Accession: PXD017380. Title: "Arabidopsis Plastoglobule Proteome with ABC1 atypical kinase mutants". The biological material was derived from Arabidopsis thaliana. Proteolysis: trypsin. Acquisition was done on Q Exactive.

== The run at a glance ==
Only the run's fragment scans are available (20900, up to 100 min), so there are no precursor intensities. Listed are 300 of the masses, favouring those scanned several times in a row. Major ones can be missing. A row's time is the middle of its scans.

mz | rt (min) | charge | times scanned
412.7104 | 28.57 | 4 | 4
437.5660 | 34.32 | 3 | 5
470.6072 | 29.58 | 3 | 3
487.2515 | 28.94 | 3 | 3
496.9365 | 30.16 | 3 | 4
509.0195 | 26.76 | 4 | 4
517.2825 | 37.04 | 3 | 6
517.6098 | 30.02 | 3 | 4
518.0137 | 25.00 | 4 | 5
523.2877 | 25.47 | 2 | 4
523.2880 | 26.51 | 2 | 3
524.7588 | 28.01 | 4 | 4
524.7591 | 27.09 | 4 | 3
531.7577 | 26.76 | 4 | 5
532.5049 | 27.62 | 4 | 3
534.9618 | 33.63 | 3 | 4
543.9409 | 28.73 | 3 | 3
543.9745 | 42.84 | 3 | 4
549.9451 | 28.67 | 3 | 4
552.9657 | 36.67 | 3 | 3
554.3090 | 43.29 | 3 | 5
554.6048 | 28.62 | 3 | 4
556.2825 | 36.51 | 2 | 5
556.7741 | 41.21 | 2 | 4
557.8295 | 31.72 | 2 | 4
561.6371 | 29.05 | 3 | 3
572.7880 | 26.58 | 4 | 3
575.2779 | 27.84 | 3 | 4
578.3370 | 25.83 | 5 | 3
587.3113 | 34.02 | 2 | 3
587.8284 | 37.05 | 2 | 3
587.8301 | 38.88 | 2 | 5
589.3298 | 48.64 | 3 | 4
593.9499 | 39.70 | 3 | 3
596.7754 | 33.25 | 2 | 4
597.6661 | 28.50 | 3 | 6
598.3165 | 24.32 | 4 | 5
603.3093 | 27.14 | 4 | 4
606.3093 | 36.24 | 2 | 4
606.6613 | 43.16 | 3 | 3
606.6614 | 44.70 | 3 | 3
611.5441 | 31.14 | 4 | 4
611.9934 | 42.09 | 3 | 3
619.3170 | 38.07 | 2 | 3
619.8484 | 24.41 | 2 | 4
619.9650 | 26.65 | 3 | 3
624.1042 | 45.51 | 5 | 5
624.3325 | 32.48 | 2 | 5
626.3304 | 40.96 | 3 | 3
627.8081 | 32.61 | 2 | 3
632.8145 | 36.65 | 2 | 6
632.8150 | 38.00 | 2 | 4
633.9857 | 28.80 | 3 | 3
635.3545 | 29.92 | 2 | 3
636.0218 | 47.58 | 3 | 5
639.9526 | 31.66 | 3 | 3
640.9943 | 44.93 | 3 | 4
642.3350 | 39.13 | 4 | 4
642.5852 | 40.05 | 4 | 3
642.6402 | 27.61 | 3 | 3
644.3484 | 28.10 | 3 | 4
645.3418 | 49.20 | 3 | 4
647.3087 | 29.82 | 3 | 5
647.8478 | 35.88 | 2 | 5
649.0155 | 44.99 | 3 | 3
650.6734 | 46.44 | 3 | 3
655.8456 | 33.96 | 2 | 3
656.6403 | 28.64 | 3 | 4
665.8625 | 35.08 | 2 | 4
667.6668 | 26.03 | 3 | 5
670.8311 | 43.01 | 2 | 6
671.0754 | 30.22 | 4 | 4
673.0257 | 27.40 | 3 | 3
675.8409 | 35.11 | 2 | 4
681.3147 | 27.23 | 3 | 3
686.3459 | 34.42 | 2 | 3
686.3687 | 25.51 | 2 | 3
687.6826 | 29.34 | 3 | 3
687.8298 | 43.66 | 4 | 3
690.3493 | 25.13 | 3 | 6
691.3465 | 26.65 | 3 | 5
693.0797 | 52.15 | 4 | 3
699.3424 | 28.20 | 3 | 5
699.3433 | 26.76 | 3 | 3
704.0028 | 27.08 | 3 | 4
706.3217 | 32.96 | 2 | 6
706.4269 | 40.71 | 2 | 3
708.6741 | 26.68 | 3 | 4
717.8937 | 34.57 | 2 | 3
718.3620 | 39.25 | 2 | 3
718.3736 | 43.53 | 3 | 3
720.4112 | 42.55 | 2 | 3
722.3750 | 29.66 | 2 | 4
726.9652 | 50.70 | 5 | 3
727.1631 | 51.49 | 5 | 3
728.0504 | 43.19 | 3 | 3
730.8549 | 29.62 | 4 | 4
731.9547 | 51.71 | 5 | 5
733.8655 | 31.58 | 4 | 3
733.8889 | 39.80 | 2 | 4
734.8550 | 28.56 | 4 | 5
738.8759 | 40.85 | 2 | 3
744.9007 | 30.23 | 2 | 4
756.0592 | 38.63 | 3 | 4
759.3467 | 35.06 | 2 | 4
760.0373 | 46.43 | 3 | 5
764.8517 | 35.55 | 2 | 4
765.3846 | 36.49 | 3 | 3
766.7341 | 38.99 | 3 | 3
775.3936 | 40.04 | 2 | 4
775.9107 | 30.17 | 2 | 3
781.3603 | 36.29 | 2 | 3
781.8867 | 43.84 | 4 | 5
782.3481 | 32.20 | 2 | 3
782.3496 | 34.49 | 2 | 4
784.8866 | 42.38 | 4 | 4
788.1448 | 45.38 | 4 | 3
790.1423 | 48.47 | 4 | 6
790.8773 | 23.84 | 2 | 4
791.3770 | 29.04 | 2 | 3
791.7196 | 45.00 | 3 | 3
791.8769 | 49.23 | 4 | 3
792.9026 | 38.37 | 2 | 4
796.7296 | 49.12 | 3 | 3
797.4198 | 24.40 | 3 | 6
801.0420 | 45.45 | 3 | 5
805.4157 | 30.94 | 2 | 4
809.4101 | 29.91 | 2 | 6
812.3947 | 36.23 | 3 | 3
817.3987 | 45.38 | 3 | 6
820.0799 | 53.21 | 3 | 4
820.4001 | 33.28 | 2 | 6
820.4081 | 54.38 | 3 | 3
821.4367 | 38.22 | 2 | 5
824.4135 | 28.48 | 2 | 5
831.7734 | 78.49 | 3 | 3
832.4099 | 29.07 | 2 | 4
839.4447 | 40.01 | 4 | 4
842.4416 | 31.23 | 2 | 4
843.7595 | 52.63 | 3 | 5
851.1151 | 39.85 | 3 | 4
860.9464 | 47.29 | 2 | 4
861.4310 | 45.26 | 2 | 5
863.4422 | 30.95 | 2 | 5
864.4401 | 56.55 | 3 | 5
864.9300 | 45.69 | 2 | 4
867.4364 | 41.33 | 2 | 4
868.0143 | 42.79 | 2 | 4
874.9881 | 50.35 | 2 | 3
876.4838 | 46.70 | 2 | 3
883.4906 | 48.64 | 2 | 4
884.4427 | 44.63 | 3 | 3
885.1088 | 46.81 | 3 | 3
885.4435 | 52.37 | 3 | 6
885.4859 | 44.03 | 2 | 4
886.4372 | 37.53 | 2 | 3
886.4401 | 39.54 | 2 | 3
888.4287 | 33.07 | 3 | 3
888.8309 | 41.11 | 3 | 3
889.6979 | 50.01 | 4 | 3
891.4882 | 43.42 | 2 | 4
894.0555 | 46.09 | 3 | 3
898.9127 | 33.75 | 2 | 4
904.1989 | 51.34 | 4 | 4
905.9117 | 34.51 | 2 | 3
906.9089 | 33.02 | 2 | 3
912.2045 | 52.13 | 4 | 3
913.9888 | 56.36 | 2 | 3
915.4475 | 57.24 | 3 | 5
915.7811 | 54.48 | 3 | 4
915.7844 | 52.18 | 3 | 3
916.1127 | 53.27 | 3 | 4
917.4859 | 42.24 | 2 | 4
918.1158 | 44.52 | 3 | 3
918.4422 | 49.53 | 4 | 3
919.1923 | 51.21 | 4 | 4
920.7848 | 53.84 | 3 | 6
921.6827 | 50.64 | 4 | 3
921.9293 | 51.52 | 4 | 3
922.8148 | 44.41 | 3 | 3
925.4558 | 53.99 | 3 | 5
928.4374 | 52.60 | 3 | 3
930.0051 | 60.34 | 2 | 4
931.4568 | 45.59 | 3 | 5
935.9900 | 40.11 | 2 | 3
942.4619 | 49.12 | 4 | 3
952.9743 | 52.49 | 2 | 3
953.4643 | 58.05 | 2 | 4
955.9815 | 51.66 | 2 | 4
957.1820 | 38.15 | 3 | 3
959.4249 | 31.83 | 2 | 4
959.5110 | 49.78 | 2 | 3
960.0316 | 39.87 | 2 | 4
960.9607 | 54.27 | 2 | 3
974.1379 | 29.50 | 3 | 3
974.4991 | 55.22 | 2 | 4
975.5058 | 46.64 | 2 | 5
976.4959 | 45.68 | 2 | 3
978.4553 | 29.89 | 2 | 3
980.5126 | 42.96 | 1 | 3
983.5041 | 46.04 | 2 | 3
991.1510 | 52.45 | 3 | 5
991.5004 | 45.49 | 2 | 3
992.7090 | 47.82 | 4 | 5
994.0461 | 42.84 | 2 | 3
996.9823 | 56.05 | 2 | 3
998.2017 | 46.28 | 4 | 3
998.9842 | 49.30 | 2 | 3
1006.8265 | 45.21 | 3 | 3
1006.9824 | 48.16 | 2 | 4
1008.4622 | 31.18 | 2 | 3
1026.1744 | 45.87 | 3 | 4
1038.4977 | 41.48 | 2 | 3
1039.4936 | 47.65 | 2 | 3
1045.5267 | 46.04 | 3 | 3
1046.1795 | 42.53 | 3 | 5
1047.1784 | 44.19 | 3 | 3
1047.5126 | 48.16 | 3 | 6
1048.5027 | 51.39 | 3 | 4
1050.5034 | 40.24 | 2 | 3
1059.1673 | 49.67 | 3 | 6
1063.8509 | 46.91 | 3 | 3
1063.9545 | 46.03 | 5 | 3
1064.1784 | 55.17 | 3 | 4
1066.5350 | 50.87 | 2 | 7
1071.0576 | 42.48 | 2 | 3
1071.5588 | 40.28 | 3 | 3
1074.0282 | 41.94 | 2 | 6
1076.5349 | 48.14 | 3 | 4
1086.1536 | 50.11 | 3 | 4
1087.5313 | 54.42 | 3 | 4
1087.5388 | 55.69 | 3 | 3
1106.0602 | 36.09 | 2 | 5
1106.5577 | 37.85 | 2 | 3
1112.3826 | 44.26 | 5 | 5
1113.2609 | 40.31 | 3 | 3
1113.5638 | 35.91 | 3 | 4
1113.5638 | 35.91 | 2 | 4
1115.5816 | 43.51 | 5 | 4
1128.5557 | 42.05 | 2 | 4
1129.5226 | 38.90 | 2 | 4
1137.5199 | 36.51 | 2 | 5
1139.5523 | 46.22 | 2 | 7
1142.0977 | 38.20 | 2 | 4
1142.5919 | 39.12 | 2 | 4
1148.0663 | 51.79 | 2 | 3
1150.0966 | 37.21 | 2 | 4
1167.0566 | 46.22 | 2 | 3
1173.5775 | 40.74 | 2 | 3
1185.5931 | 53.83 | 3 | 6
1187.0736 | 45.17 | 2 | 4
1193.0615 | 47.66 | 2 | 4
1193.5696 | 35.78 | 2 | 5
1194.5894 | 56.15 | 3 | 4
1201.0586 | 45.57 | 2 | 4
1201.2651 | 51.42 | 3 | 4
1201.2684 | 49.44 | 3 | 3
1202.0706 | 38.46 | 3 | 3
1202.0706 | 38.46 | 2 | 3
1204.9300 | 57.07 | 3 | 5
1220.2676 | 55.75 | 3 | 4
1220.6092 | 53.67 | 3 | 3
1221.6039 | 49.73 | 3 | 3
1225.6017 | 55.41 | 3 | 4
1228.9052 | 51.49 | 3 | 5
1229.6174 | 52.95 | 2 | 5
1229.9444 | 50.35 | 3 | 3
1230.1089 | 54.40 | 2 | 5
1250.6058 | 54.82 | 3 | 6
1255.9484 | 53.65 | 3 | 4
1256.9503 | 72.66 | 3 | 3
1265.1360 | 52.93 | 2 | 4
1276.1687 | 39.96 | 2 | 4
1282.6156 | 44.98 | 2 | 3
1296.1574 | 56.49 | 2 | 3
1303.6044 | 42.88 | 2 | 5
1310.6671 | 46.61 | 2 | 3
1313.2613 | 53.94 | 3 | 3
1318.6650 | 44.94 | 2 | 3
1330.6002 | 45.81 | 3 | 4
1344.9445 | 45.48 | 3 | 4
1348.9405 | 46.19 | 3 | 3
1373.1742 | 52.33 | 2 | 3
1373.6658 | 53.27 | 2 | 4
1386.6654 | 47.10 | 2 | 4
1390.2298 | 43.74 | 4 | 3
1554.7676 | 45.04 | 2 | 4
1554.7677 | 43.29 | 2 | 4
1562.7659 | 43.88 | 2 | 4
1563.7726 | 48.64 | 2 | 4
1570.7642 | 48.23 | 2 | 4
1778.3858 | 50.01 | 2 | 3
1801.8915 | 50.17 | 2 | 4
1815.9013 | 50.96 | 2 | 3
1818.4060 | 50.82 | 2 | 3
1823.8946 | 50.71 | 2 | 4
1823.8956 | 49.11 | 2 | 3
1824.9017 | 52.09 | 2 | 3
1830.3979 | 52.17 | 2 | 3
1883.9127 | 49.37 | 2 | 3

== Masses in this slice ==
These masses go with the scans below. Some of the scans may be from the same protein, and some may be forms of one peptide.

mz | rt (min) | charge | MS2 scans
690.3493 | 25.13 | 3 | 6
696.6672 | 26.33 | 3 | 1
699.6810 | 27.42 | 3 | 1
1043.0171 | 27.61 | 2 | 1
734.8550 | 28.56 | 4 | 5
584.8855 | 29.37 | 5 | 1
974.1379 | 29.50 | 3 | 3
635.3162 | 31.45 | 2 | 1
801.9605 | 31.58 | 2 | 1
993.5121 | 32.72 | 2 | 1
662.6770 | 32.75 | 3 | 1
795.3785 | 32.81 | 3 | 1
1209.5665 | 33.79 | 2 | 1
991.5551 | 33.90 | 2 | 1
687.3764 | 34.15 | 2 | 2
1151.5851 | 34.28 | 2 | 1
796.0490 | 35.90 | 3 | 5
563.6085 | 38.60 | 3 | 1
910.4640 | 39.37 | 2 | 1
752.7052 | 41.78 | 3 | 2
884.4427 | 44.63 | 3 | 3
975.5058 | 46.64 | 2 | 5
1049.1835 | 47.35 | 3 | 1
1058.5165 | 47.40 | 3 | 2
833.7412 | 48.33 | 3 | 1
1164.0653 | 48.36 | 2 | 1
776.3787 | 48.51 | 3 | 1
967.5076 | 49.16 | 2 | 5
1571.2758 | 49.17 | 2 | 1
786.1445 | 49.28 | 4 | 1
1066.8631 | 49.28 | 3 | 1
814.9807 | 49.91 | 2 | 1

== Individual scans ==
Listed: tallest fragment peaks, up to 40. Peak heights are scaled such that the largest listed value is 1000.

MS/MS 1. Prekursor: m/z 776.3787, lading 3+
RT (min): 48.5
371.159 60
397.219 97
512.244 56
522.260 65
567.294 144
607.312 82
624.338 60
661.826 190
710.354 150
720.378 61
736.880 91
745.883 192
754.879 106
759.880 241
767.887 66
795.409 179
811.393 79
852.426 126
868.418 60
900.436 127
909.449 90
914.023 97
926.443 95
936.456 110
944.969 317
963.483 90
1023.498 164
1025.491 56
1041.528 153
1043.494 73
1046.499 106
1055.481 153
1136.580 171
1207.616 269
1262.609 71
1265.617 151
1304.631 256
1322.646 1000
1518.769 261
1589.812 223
Fragment annotation:
internal-PVANNA	567.29
b6-NH3	607.31
b6	624.34
b12^2	661.83
b13^2	710.35
b14^2	759.88
b15^2	795.41
b16^2	852.43
b8-H2O	868.42
b17-H2O^2	900.44
b17^2	909.45
b18-NH3^2	936.46
b18^2	944.97
b9	1023.50
b10	1136.58
b11	1207.62
y12	1304.63
b12	1322.65
b14	1518.77
b15	1589.81
Likeliest peptide: GPIENLFDHIADPVANNAWAY
Reliability: firm, 99%

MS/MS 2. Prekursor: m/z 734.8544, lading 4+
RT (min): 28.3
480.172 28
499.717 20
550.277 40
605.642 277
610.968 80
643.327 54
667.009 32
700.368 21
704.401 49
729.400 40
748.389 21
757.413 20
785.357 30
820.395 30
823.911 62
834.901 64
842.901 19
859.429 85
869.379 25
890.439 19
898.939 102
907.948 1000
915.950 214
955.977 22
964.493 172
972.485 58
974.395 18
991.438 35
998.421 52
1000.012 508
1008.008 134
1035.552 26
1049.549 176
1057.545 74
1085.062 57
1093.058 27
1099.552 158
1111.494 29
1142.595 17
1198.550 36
Fragment annotation: none
Likeliest peptide: unknown

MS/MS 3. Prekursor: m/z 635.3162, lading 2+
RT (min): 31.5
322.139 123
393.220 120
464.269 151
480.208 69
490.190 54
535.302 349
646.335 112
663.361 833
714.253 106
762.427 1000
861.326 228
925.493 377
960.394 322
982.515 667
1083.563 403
Fragment annotation:
internal-TGY	322.14
y4	464.27
b5-H2O	490.19
y5	535.30
y6-NH3	646.34
y6	663.36
y7	762.43
y8	925.49
y9	982.52
y10	1083.56
Likeliest peptide: GETGYVQAAFAR
Reliability: firm, 99%

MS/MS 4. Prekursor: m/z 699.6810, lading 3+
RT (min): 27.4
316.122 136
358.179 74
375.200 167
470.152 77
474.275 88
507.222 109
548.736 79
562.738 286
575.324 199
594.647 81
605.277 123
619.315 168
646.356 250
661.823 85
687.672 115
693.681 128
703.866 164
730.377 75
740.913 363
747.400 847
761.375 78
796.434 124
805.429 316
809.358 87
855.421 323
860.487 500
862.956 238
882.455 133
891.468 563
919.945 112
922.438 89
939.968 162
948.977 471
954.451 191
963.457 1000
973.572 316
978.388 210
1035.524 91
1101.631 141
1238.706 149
Fragment annotation:
y4-NH3	358.18
y4	375.20
b5-H2O	470.15
y5	474.28
b11^2	562.74
y6	575.32
y18^3	594.65
y7	646.36
precursor-H2O^3	693.68
y8-NH3	730.38
y15^2	740.91
y8	747.40
y16-H2O^2	796.43
y16^2	805.43
y9	860.49
y17^2	862.96
y18-H2O^2	882.46
y18^2	891.47
y19-H2O^2	939.97
y19^2	948.98
y10	973.57
b10-H2O	978.39
y11	1101.63
y12	1238.71
Likeliest peptide: T[+27.9949]ADGDEGGKHQLITATVNGGK
Reliability: tentative, 50%
Next best: [+27.9949]-TADGDEGGKHQLITATVNGGK - speculative, 35%

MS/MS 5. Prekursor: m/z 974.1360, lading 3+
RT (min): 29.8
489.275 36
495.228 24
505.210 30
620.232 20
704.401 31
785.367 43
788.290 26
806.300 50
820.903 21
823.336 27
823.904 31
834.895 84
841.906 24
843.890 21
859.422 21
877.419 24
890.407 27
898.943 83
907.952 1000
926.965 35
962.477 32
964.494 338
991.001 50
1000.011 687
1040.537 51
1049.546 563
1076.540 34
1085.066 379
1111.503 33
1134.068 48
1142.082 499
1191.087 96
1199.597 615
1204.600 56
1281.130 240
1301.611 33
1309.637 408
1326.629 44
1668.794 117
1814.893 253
Fragment annotation:
y4	489.28
b6-H2O	505.21
b7-H2O	620.23
y6	704.40
b9-NH3	806.30
y15^2	823.90
y16^2	859.42
y17-H2O^2	898.94
y17^2	907.95
y18^2	964.49
y19-H2O^2	991.00
y19^2	1000.01
y20-H2O^2	1040.54
y20^2	1049.55
y21-NH3^2	1076.54
y21^2	1085.07
y22^2	1142.08
y23-NH3^2	1191.09
y23^2	1199.60
y10	1204.60
y24^2	1281.13
y11-H2O	1301.61
y25^2	1309.64
y17	1814.89
Likeliest peptide: GGSTGYDNAVALPAGGRGDEEELSKENVK
Reliability: firm, 99%

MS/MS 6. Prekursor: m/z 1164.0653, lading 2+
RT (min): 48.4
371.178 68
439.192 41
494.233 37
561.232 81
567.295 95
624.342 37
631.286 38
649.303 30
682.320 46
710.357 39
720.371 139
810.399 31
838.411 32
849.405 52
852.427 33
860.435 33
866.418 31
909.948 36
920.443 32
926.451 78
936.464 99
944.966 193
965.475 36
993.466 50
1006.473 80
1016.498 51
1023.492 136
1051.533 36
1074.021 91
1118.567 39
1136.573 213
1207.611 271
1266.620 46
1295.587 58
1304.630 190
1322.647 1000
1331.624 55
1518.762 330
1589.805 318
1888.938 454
The same neutral mass as scan 1, at another charge and at about the same time. The peaks in common include that scan's b11, b12, b13^2, b14, b15, b16^2, b18^2 and y12.
Fragment annotation:
y3	439.19
b5-NH3	494.23
internal-PVANNA	567.30
b6	624.34
b13^2	710.36
b16^2	852.43
b18-NH3^2	936.46
b18^2	944.97
b9-NH3	1006.47
b9	1023.49
b10-H2O	1118.57
b10	1136.57
b11	1207.61
y12	1304.63
b12	1322.65
b14	1518.76
b15	1589.81
b18	1888.94
Likeliest peptide: GPIENLFDHIADPVANNAWAY
Reliability: firm, 99%

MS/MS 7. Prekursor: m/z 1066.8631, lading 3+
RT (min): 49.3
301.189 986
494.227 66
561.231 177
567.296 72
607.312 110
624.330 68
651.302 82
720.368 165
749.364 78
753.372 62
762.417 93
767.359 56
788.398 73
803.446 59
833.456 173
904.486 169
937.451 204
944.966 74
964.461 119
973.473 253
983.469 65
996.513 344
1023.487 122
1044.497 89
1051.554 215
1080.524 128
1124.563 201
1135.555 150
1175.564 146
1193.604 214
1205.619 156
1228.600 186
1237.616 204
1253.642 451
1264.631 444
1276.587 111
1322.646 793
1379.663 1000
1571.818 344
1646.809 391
Fragment annotation:
y3	301.19
b5-NH3	494.23
b6-NH3	607.31
b6	624.33
y7	762.42
b14^2	788.40
y8	833.46
b18-H2O^2	964.46
b18^2	973.47
y9	996.51
b9	1080.52
b10-H2O	1175.56
b10	1193.60
y11	1253.64
b11	1264.63
b12	1379.66
b15	1646.81
Likeliest peptide: GPIENLFDH[+57.0215]IADPVANNAWAYATNFVPGK
Reliability: speculative, 35%

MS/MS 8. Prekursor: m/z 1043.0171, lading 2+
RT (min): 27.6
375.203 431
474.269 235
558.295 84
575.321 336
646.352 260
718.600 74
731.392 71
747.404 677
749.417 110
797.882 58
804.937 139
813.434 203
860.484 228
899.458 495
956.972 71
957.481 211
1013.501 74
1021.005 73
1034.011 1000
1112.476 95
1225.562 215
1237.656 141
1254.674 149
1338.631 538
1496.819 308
Fragment annotation:
y4	375.20
y5	474.27
y6-NH3	558.30
y6	575.32
y7	646.35
y8	747.40
b16-NH3^2	797.88
y16^2	813.43
y9	860.48
y18^2	899.46
y19^2	956.97
precursor-H2O^2	1034.01
b11	1112.48
b12	1225.56
y12-NH3	1237.66
y12	1254.67
b13	1338.63
y15	1496.82
Likeliest peptide: TADGDEGGKH[+15.9949]QLITATVNGGK
Reliability: fair, 75%

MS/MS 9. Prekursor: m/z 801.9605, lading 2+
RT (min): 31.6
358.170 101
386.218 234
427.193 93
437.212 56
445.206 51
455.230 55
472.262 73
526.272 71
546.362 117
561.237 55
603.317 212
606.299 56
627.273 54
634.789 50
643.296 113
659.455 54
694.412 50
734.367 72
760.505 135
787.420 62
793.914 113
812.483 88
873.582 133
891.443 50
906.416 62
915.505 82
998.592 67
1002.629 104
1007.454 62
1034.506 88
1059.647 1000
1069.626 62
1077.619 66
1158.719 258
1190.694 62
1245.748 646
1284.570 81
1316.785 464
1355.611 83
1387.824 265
Fragment annotation:
b4	358.17
b5-H2O	427.19
b5	445.21
b6-H2O	526.27
y4	546.36
y5	659.46
y13^2	694.41
y6	760.51
y7	873.58
y8	1002.63
y9	1059.65
y10	1158.72
y11	1245.75
y12	1316.79
y13	1387.82
Likeliest peptide: NTAASVGEITLK[+57.0215]ITK
Reliability: fair, 65%
Next best: NTAASVGEITLKITK[+57.0215] - speculative, 5%

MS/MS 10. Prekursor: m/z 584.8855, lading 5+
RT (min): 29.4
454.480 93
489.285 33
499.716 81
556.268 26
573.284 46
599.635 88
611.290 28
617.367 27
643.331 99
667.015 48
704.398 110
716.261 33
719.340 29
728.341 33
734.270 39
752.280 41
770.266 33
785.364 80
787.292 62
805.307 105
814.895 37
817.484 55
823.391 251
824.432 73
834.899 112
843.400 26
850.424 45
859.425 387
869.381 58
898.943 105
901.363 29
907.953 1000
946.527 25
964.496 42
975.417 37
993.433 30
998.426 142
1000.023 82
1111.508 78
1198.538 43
The same neutral mass as scan 5, at another charge and at about the same time. The peaks in common include that scan's y6, y16^2, y17^2, y18^2 and y19^2.
Fragment annotation:
y16^3	573.28
y5	617.37
y18^3	643.33
y19^3	667.02
y6	704.40
y15-H2O^2	814.90
y7	817.48
y16-H2O^2	850.42
y16^2	859.43
y17-H2O^2	898.94
y17^2	907.95
y8	946.53
y18^2	964.50
b11-H2O	975.42
b11	993.43
y19^2	1000.02
Likeliest peptide: GGSTGYDNAVALPAGGRGDEEELSKENVK
Reliability: good, 90%

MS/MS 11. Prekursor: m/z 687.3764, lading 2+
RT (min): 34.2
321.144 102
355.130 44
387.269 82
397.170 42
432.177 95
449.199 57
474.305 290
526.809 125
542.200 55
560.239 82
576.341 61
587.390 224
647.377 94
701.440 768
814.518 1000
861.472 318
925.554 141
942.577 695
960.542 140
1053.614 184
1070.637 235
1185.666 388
Fragment annotation:
y3	387.27
b4	432.18
y4	474.31
b5	560.24
y5	587.39
y6	701.44
y7	814.52
y8-NH3	925.55
y8	942.58
y9-NH3	1053.61
y9	1070.64
y10	1185.67
Likeliest peptide: TSDQQLNLSVLR
Reliability: firm, 99%
Probably mixed in: EGDLVDVAGTTIGK (2+), giving y6 576.34, y7 647.38, y9 861.47, y10 960.54

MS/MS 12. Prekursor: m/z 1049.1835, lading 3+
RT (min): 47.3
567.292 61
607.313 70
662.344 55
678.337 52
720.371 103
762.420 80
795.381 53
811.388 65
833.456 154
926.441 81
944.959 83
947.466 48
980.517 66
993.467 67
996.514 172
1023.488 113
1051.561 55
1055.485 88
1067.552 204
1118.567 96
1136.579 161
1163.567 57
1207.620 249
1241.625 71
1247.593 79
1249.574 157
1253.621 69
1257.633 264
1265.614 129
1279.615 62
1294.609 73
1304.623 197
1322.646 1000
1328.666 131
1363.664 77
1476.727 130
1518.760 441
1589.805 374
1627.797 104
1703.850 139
Fragment annotation:
internal-PVANNA	567.29
b6-NH3	607.31
y7	762.42
y8	833.46
b18^2	944.96
y9	996.51
b9	1023.49
y10	1067.55
b10-H2O	1118.57
b10	1136.58
b11	1207.62
y11	1257.63
b12-H2O	1304.62
b12	1322.65
y12	1328.67
b14	1518.76
b15	1589.81
y15	1627.80
b16	1703.85
Likeliest peptide: GPIENLFDHIADPVANNAW[+3.9949]AYATNFVPGK
Reliability: tentative, 40%

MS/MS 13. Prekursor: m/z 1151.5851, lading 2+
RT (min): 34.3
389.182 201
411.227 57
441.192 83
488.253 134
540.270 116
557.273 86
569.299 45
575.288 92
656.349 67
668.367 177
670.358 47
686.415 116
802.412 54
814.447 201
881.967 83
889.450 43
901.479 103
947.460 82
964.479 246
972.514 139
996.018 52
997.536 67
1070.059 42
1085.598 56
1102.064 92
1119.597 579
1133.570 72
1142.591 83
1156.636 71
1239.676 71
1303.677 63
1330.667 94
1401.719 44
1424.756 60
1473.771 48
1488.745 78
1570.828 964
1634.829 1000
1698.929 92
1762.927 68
Fragment annotation:
b4	411.23
b5	540.27
internal-PDVEK	569.30
b6	668.37
y8	814.45
y17^2	881.97
y9	901.48
y10	972.51
y19^2	996.02
y21-CH4SO^2	1070.06
y11	1085.60
y21^2	1102.06
precursor-CH4SO^2	1119.60
precursor-H2O^2	1142.59
y12	1156.64
y13-CH4SO	1239.68
y13	1303.68
b13	1401.72
b14-CH4SO	1424.76
y15-CH4SO	1473.77
b14	1488.75
y16-CH4SO	1570.83
y16	1634.83
y17-CH4SO	1698.93
y17	1762.93
Likeliest peptide: VPDVEKPSFM[+15.9949]AIASPPSLASSR
Reliability: good, 90%

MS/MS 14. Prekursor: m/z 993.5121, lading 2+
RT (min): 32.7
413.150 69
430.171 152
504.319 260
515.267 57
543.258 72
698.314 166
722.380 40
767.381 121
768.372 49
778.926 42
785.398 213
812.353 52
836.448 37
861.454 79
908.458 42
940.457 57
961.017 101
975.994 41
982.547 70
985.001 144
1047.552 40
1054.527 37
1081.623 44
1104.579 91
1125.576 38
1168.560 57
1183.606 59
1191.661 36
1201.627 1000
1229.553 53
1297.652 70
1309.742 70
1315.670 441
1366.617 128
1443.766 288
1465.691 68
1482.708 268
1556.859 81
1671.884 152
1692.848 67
Fragment annotation:
b3-NH3	413.15
b3	430.17
y4	504.32
y9-H2O^2	515.27
b4	543.26
y13^2	722.38
b6-H2O	767.38
b6-NH3	768.37
y14^2	778.93
b6	785.40
y15^2	836.45
y7	861.45
precursor-NH3^2	985.00
y9	1047.55
y10	1104.58
b10	1125.58
y11-H2O	1183.61
y11	1201.63
y12-H2O	1297.65
y12	1315.67
y13	1443.77
b13-NH3	1465.69
b13	1482.71
y14	1556.86
y15	1671.88
b15	1692.85
Likeliest peptide: WQDIKNPGSVNQDPIFK
Reliability: firm, 99%

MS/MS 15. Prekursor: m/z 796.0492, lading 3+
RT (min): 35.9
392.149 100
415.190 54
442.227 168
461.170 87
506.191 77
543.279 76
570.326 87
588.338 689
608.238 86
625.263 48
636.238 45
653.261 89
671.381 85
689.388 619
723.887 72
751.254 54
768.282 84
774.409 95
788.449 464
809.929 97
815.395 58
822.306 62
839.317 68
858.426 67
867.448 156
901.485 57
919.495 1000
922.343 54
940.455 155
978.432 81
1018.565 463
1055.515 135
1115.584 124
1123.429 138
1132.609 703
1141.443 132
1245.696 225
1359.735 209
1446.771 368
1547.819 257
Fragment annotation:
b3	392.15
b4	506.19
y5-H2O	570.33
y5	588.34
a5	625.26
b5-NH3	636.24
b5	653.26
y6-H2O	671.38
y6	689.39
y13^2	723.89
b6-NH3	751.25
b6	768.28
y14^2	774.41
y7	788.45
y15^2	809.93
b7-NH3	822.31
b7	839.32
y16^2	867.45
y8-H2O	901.49
y8	919.50
y9	1018.57
y19^2	1055.52
y10-NH3	1115.58
b10-H2O	1123.43
y10	1132.61
b10	1141.44
y11	1245.70
y12	1359.74
y13	1446.77
y14	1547.82
Likeliest peptide: FEDNFDATSNLNVMVTPTDKK
Reliability: firm, 99%

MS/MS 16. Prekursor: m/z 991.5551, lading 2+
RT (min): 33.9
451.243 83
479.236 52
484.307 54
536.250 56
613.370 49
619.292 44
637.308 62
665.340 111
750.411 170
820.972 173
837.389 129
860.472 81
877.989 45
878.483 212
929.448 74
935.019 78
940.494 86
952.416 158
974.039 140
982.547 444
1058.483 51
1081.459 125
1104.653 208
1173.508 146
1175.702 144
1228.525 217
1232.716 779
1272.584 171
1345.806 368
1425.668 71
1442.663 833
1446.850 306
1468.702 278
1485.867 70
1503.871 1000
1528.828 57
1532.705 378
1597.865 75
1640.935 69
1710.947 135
Fragment annotation:
a4	451.24
b4	479.24
b5	536.25
y5	613.37
b6-H2O	619.29
b6	637.31
y15^2	820.97
y7-H2O	860.47
y16^2	877.99
y7	878.48
y17^2	935.02
precursor-H2O^2	982.55
y9	1104.65
y10	1175.70
y11	1232.72
y12	1345.81
y13	1446.85
y14-H2O	1485.87
y14	1503.87
b15	1597.87
y15	1640.94
b16	1710.95
Likeliest peptide: LNNHGTLGALLQHEVLPR
Reliability: firm, 99%

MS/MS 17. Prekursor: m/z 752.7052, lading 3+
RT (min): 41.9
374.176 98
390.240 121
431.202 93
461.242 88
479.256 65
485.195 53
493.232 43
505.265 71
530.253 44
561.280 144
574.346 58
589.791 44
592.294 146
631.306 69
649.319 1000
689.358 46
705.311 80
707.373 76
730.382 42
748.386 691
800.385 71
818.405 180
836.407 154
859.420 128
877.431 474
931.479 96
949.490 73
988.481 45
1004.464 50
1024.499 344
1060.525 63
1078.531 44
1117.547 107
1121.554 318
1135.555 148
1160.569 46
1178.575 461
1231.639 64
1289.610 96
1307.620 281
Fragment annotation:
y4	390.24
b4-H2O	461.24
b4	479.26
internal-YTLD	493.23
y5	505.27
y11^2	561.28
y12^2	589.79
y6	592.29
y7-H2O	631.31
y7	649.32
b6-H2O	689.36
y8-H2O	730.38
y8	748.39
b7-H2O	818.41
b7	836.41
y9-H2O	859.42
y9	877.43
b8-H2O	931.48
b8	949.49
y10	1024.50
b9-H2O	1060.53
b9	1078.53
b10-H2O	1117.55
y11	1121.55
b10	1135.56
y12-H2O	1160.57
y12	1178.58
y13-H2O	1289.61
y13	1307.62
Likeliest peptide: LTYTLDEIEGPFEVGSDGSVK
Reliability: firm, 99%

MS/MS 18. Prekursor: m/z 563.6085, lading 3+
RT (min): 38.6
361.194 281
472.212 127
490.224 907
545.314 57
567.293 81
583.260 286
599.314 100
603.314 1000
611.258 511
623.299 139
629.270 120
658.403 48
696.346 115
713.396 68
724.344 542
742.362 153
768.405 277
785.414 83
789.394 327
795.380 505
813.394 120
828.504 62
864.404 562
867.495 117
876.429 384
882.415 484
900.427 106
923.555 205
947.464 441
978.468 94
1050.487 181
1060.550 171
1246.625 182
Fragment annotation:
y4	490.22
y10^2	599.31
y5	603.31
b5-H2O	611.26
b5	629.27
b6-H2O	724.34
b6	742.36
y6	789.39
b7-H2O	795.38
b7	813.39
y7	876.43
b8-H2O	882.42
b8	900.43
y8	947.46
y9	1060.55
Likeliest peptide: ETFNHLASWLEDAR
Reliability: firm, 99%

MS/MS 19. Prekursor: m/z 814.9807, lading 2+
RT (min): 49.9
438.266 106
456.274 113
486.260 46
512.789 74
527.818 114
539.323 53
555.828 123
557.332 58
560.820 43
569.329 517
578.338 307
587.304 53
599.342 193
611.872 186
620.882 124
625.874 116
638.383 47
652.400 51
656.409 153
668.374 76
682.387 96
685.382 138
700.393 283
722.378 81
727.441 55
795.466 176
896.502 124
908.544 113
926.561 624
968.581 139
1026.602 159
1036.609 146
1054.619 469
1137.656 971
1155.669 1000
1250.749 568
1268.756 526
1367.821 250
Fragment annotation:
internal-KDLE	486.26
b9^2	527.82
y6-H2O	557.33
b10-H2O^2	569.33
b10^2	578.34
b5	599.34
b11-H2O^2	625.87
b6-H2O	682.39
b6	700.39
b7-H2O	795.47
b8-H2O	908.54
b8	926.56
b9-H2O	1036.61
b9	1054.62
b10-H2O	1137.66
b10	1155.67
b11-H2O	1250.75
b11	1268.76
b12	1367.82
Likeliest peptide: LKDLETLLQTIVTAA
Reliability: firm, 99%

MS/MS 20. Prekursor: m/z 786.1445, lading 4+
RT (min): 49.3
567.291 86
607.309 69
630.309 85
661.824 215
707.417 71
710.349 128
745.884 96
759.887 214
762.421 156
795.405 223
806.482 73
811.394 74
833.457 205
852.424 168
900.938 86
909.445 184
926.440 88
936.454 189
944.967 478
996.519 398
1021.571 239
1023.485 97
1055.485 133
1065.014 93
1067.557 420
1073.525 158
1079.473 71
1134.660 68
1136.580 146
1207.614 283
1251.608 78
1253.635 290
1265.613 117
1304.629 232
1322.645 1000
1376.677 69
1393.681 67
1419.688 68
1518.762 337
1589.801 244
Against scan 6, the neutral mass is about 814.43 Da heavier. Shared peaks include that scan's b10, b11, b12, b13^2, b14, b15, b16^2 and b18^2. Shifted by that mass: scan 6's y3 to 1253.64 (y11 here).
Fragment annotation:
internal-PVANNA	567.29
b6-NH3	607.31
b12^2	661.82
b13^2	710.35
b14^2	759.89
y7	762.42
b15^2	795.41
y8	833.46
b16^2	852.42
b17-NH3^2	900.94
b17^2	909.45
b18-NH3^2	936.45
b18^2	944.97
y9	996.52
b9	1023.49
b20-NH3^2	1065.01
y10	1067.56
b20^2	1073.53
b10	1136.58
b11	1207.61
y11	1253.64
b12-H2O	1304.63
b12	1322.65
b13	1419.69
b14	1518.76
b15	1589.80
Likeliest peptide: GPIENLFDHIADPVANNAWAYATNFVPGK
Reliability: firm, 99%

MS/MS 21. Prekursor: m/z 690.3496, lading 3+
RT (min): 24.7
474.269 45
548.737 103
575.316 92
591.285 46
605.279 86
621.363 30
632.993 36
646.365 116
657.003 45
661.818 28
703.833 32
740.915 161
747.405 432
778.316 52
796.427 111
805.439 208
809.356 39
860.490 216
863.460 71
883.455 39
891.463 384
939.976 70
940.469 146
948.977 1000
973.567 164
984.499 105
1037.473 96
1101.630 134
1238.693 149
Fragment annotation:
y5	474.27
b11^2	548.74
y6	575.32
b12^2	605.28
b13^2	661.82
b14-NH3^2	703.83
y15^2	740.92
y8	747.41
y16-H2O^2	796.43
y16^2	805.44
y9	860.49
y18^2	891.46
y19-H2O^2	939.98
y19-NH3^2	940.47
y19^2	948.98
y10	973.57
y20^2	984.50
y11	1101.63
y12	1238.69
Likeliest peptide: TADGDEGGKHQLITATVNGGK
Reliability: firm, 99%

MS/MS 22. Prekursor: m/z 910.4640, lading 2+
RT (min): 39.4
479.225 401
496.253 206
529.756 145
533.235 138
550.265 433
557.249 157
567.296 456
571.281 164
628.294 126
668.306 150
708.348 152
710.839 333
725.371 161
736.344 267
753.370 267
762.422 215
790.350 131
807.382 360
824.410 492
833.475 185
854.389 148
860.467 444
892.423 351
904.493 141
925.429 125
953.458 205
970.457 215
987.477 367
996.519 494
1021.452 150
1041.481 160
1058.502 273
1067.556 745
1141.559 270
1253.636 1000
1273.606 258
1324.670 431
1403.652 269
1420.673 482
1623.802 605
Compared with scan 20, the neutral mass is about 1321.64 Da lighter. Shared peaks include that scan's y7, y9, y10 and y11.
Fragment annotation:
b5-NH3	479.23
b5	496.25
b6-NH3	550.27
b6	567.30
b7-NH3	736.34
b7	753.37
y7	762.42
b8-NH3	807.38
b8	824.41
b9-NH3	970.46
b9	987.48
y9	996.52
b10-NH3	1041.48
b10	1058.50
y10	1067.56
b11-H2O	1141.56
y11	1253.64
b12	1273.61
y12	1324.67
b13-NH3	1403.65
b13	1420.67
y15	1623.80
Likeliest peptide: PVANNAWAYATNFVPGK
Reliability: firm, 99%

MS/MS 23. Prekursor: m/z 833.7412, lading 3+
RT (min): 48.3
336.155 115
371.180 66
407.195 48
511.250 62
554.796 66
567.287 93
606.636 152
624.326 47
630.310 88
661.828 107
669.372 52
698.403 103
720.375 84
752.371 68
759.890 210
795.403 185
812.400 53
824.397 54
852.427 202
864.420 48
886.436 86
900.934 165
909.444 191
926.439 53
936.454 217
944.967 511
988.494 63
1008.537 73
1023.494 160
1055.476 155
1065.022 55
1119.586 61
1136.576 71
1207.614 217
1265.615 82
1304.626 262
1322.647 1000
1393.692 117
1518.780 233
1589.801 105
Compared with scan 6, the neutral mass is about 172.09 Da heavier. Recurring here: that scan's b9, b10, b11, b12, b14, b15, b16^2 and b18^2.
Fragment annotation:
y3-H2O	336.16
y4-H2O	407.20
b5	511.25
internal-PVANNA	567.29
b12^2	661.83
b14^2	759.89
b15^2	795.40
b16^2	852.43
b8	886.44
b17-NH3^2	900.93
b17^2	909.44
b18-NH3^2	936.45
b18^2	944.97
b9	1023.49
b20-NH3^2	1065.02
b10	1136.58
b11	1207.61
b12-H2O	1304.63
b12	1322.65
b14	1518.78
b15	1589.80
Likeliest peptide: GPIENLFDHIADPVANNAWAYAT
Reliability: firm, 99%

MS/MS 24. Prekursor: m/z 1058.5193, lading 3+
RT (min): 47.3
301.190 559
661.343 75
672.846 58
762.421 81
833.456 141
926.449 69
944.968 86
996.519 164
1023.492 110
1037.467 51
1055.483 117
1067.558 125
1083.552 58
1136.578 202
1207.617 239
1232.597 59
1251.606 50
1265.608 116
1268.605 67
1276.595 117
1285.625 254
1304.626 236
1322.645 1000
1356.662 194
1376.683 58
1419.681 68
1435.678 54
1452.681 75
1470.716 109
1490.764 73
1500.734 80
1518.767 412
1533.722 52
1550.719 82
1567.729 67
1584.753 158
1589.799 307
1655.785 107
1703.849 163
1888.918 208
Compared with scan 20, this peptide measures about 31.99 Da heavier. Shared peaks include scan 20's b13, b14, b15, b18^2, y7, y8, y9 and y10. Shifted by that mass: that scan's y11 to 1285.63.
Fragment annotation:
y3	301.19
y7	762.42
y8	833.46
y17^2	926.45
b18^2	944.97
y9	996.52
b9	1023.49
y10	1067.56
b10	1136.58
b11	1207.62
y11-NH3	1268.61
y11	1285.63
b12-H2O	1304.63
b12	1322.65
y12	1356.66
b13	1419.68
y13-H2O	1452.68
y13	1470.72
a14	1490.76
b14	1518.77
y14-NH3	1567.73
y14	1584.75
b15	1589.80
y15	1655.79
b16	1703.85
b18	1888.92
Likeliest peptide: GPIENLFDHIADPVANNAW[+31.9898]AYATNFVPGK
Reliability: good, 90%

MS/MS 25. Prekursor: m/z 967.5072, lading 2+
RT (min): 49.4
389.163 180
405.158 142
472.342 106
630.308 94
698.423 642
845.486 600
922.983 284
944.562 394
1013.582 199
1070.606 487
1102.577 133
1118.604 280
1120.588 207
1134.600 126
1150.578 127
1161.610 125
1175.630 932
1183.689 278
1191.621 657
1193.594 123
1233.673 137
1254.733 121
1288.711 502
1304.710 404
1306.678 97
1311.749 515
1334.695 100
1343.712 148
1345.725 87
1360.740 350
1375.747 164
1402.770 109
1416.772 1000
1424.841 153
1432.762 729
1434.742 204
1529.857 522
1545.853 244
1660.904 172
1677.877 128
Fragment annotation:
b3	389.16
b6	630.31
y6	698.42
y7	845.49
y8	944.56
y10	1191.62
y11	1304.71
y12	1375.75
y13	1432.76
y14	1545.85
Likeliest peptide: WAMLGALSC[+57.0215]VFPELLAR
Reliability: fair, 75%

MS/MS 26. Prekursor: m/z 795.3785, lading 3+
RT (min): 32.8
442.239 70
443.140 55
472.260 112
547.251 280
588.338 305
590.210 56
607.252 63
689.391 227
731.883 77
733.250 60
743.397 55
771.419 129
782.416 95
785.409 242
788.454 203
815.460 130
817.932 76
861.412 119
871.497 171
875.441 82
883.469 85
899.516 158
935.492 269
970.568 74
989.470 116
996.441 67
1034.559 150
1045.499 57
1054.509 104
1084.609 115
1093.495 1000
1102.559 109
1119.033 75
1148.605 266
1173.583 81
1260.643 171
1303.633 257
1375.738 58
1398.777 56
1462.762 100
Compared with scan 15, this peptide measures about 2.01 Da lighter. The peaks in common include scan 15's y5, y6 and y7. Moved by the same mass, divided by the ion's charge: that scan's y19^2 to 1054.51.
Fragment annotation:
y5	588.34
y6	689.39
y13^2	731.88
b6-NH3	733.25
y7-NH3	771.42
y14^2	782.42
y7	788.45
y15^2	817.93
y8-CH4SO	871.50
y16^2	875.44
y8	935.49
y9-CH4SO	970.57
y9	1034.56
y19-H2O^2	1045.50
y19^2	1054.51
y10-CH4SO	1084.61
y20^2	1119.03
y10	1148.61
y12	1375.74
y13	1462.76
Likeliest peptide: FED[-18.0106]NFDATSNLNVM[+15.9949]VTPTDKK
Reliability: fair, 80%
Next best: FEDNFD[-18.0106]ATSNLNVM[+15.9949]VTPTDKK - speculative, 5%

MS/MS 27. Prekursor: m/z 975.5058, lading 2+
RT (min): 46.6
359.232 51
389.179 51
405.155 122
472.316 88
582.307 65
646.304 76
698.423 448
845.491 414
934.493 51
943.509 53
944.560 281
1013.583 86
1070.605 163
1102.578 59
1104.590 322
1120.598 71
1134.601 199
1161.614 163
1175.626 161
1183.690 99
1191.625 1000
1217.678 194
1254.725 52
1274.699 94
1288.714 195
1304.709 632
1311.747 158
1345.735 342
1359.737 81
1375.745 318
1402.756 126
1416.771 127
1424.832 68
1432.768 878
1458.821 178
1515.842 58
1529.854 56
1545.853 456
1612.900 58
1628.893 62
Fragment annotation:
b6-CH4SO	582.31
b6	646.30
y6	698.42
y7	845.49
precursor-CH4SO^2	943.51
y8	944.56
y9	1104.59
y10	1191.63
y11	1304.71
y12	1375.75
y13	1432.77
y14	1545.85
y15-CH4SO	1628.89
Likeliest peptide: WAM[+15.9949]LGALSC[+57.0215]VFPELLAR
Reliability: tentative, 50%
Next best: W[+15.9949]AMLGALSC[+57.0215]VFPELLAR - speculative, 25%

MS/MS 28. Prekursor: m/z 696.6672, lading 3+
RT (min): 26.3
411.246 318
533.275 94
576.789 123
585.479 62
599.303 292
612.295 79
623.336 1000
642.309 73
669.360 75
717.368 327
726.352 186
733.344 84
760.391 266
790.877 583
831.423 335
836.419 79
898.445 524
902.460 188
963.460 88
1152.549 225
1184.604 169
Fragment annotation:
y3	411.25
y9^2	533.28
y10^2	576.79
y11^2	612.30
y5	623.34
y17^3	642.31
y13^2	726.35
b13^2	733.34
y6	760.39
y14^2	790.88
y7	831.42
y16^2	898.45
y8	902.46
y10	1152.55
Likeliest peptide: YESKEDLASYAAHPDHVR
Reliability: firm, 99%

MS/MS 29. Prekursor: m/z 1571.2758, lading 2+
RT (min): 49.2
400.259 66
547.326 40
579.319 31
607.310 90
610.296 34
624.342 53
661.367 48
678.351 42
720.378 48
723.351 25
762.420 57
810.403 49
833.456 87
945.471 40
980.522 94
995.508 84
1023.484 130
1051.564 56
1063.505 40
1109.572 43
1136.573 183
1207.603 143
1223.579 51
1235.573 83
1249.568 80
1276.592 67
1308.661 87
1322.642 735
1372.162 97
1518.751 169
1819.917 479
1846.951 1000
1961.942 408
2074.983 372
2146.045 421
The same neutral mass as scan 20, at another charge and at about the same time. Recurring here: that scan's b9, b10, b11, b12, b14, y7 and y8.
Fragment annotation:
y4	400.26
y5	547.33
b6-NH3	607.31
b6	624.34
y6	661.37
y7	762.42
y8	833.46
b9	1023.48
b10	1136.57
b11	1207.60
b12	1322.64
b14	1518.75
y17	1819.92
b19	2074.98
b20	2146.05
Likeliest peptide: GPIENLFDHIADPVANNAWAYATNFVPGK
Reliability: good, 90%

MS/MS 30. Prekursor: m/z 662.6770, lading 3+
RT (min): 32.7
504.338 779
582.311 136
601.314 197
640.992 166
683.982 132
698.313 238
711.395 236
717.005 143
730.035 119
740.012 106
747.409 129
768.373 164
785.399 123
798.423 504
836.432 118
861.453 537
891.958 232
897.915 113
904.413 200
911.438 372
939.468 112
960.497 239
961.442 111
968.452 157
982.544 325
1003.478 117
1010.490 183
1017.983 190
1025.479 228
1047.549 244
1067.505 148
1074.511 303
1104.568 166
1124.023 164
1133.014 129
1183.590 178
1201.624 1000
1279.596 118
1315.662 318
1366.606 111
The same neutral mass as scan 14, in a different charge state and at about the same time. The peaks in common include that scan's b6, y7, y9, y10, y11, y12 and y15^2.
Fragment annotation:
y11^2	601.31
y6	747.41
b6-NH3	768.37
b6	785.40
y15^2	836.43
y7	861.45
y16-NH3^2	891.96
b16-H2O^2	911.44
b8	939.47
y9	1047.55
y10	1104.57
y11	1201.62
y12	1315.66
Likeliest peptide: WQDIKNPGSVNQDPIFK
Reliability: firm, 99%

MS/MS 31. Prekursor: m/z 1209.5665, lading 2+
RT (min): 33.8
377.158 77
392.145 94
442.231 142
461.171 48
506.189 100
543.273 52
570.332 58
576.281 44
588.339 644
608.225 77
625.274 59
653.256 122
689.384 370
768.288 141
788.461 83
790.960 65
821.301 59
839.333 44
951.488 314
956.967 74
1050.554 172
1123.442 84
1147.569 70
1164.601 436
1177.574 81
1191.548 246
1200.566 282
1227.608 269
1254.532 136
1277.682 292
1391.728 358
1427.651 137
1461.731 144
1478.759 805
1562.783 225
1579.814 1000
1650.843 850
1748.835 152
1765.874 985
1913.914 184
Against scan 15, this peptide measures about 31.99 Da heavier. The peaks in common include scan 15's b3, b4, b5, b6, b7, y5, y6 and y7. Moved by the same mass: that scan's y8 to 951.49, y9 to 1050.55, y10 to 1164.60, y11 to 1277.68, y12 to 1391.73.
Fragment annotation:
b3	392.15
internal-PTDK	442.23
b4	506.19
y5-H2O	570.33
y5	588.34
b5	653.26
y6	689.38
b6	768.29
y7	788.46
b7	839.33
y8	951.49
y17^2	956.97
y9	1050.55
b10-H2O	1123.44
y10-NH3	1147.57
y10	1164.60
precursor-H2O^2	1200.57
b11	1254.53
y11	1277.68
y12	1391.73
y13-NH3	1461.73
y13	1478.76
y14-NH3	1562.78
y14	1579.81
y15	1650.84
y16-NH3	1748.84
y16	1765.87
Likeliest peptide: FEDNFDATSNLNVM[+31.9898]VTPTDKK
Reliability: good, 90%

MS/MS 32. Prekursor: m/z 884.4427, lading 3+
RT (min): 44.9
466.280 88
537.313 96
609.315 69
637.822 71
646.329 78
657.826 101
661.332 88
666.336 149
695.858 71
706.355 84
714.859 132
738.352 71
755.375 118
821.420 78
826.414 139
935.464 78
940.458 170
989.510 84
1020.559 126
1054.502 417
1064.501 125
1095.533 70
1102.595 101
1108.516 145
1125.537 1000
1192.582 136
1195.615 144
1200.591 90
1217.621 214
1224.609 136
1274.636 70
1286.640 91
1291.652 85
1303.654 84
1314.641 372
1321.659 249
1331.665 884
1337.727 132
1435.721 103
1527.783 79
Fragment annotation: none
Likeliest peptide: unidentified

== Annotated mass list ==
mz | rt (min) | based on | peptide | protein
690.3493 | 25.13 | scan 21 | TADGDEGGKHQLITATVNGGK | PSBP1 (or a close relative)
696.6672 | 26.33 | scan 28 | YESKEDLASYAAHPDHVR | UP3
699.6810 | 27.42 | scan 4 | T[+27.9949]ADGDEGGKHQLITATVNGGK (site uncertain) | PSBP1 (or a close relative)
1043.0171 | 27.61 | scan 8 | TADGDEGGKH[+15.9949]QLITATVNGGK (uncertain) | PSBP1 (or a close relative), if the peptide is right
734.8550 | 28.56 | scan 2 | not assigned | -
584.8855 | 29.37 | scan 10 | GGSTGYDNAVALPAGGRGDEEELSKENVK | PSBO2
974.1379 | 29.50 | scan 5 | GGSTGYDNAVALPAGGRGDEEELSKENVK | PSBO2
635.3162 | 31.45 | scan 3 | GETGYVQAAFAR | FNRL
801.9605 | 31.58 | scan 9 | NTAASVGEITLK[+57.0215]ITK (uncertain) | PSBO2, if the peptide is right
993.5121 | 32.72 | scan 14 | WQDIKNPGSVNQDPIFK | LHCA4
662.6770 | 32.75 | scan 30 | WQDIKNPGSVNQDPIFK | LHCA4
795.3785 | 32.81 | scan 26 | FED[-18.0106]NFDATSNLNVM[+15.9949]VTPTDKK (site uncertain) | PSBP1
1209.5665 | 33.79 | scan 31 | FEDNFDATSNLNVM[+31.9898]VTPTDKK | PSBP1
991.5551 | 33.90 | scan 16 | LNNHGTLGALLQHEVLPR | VDAC2
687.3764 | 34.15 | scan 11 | TSDQQLNLSVLR | CCB2
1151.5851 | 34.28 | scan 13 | VPDVEKPSFM[+15.9949]AIASPPSLASSR | FNRL
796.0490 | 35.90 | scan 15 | FEDNFDATSNLNVMVTPTDKK | PSBP1
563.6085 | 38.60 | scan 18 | ETFNHLASWLEDAR | RABB1B (or a close relative)
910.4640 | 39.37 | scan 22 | PVANNAWAYATNFVPGK | LHCB2.4
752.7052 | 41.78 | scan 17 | LTYTLDEIEGPFEVGSDGSVK | PSBO2
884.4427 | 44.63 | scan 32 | not assigned | -
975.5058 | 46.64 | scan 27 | WAM[+15.9949]LGALSC[+57.0215]VFPELLAR (uncertain) | -
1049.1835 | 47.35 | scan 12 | GPIENLFDHIADPVANNAW[+3.9949]AYATNFVPGK (only a guess) | LHCB2.4, if the peptide is right
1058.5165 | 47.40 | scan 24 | GPIENLFDHIADPVANNAW[+31.9898]AYATNFVPGK | LHCB2.4
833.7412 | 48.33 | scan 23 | GPIENLFDHIADPVANNAWAYAT | LHCB2.4
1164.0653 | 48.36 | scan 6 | GPIENLFDHIADPVANNAWAY | LHCB2.4
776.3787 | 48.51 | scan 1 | GPIENLFDHIADPVANNAWAY | LHCB2.4
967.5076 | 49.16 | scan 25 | WAMLGALSC[+57.0215]VFPELLAR (uncertain) | -
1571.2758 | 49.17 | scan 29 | GPIENLFDHIADPVANNAWAYATNFVPGK | LHCB2.4
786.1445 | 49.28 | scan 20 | GPIENLFDHIADPVANNAWAYATNFVPGK | LHCB2.4
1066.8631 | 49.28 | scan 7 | GPIENLFDH[+57.0215]IADPVANNAWAYATNFVPGK (only a guess) | LHCB2.4, if the peptide is right
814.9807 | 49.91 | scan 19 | LKDLETLLQTIVTAA | At4g39970

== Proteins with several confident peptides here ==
- Scans 1, 6, 20, 22, 23, 24 and 29: 4 peptides of Chlorophyll a-b binding protein 2.4, chloroplastic (LHCB2.4, Q9XF87). These scans cover residues 238-266 of its 266 residues. Scans 7 and 12 may belong here too.
- Scans 3 and 13: 2 peptides of F9L1.8 protein (FNRL, Q9XI55). These scans cover residues 101-122 and 242-253 of its 295 residues.
- Scans 4, 15, 21, 26 and 31: 2 peptides of Oxygen-evolving enhancer protein 2-1, chloroplastic (PSBP1, Q42029). These scans cover residues 126-146 and 212-232 of its 263 residues. 1 of the peptides could also come from a close relative. Scan 8 may belong here too.
- Scans 5, 10 and 17: 2 peptides of Oxygen-evolving enhancer protein 1-2, chloroplastic (PSBO2, Q9S841). These scans cover residues 166-186 and 247-275 of its 331 residues. Scan 9 may belong here too.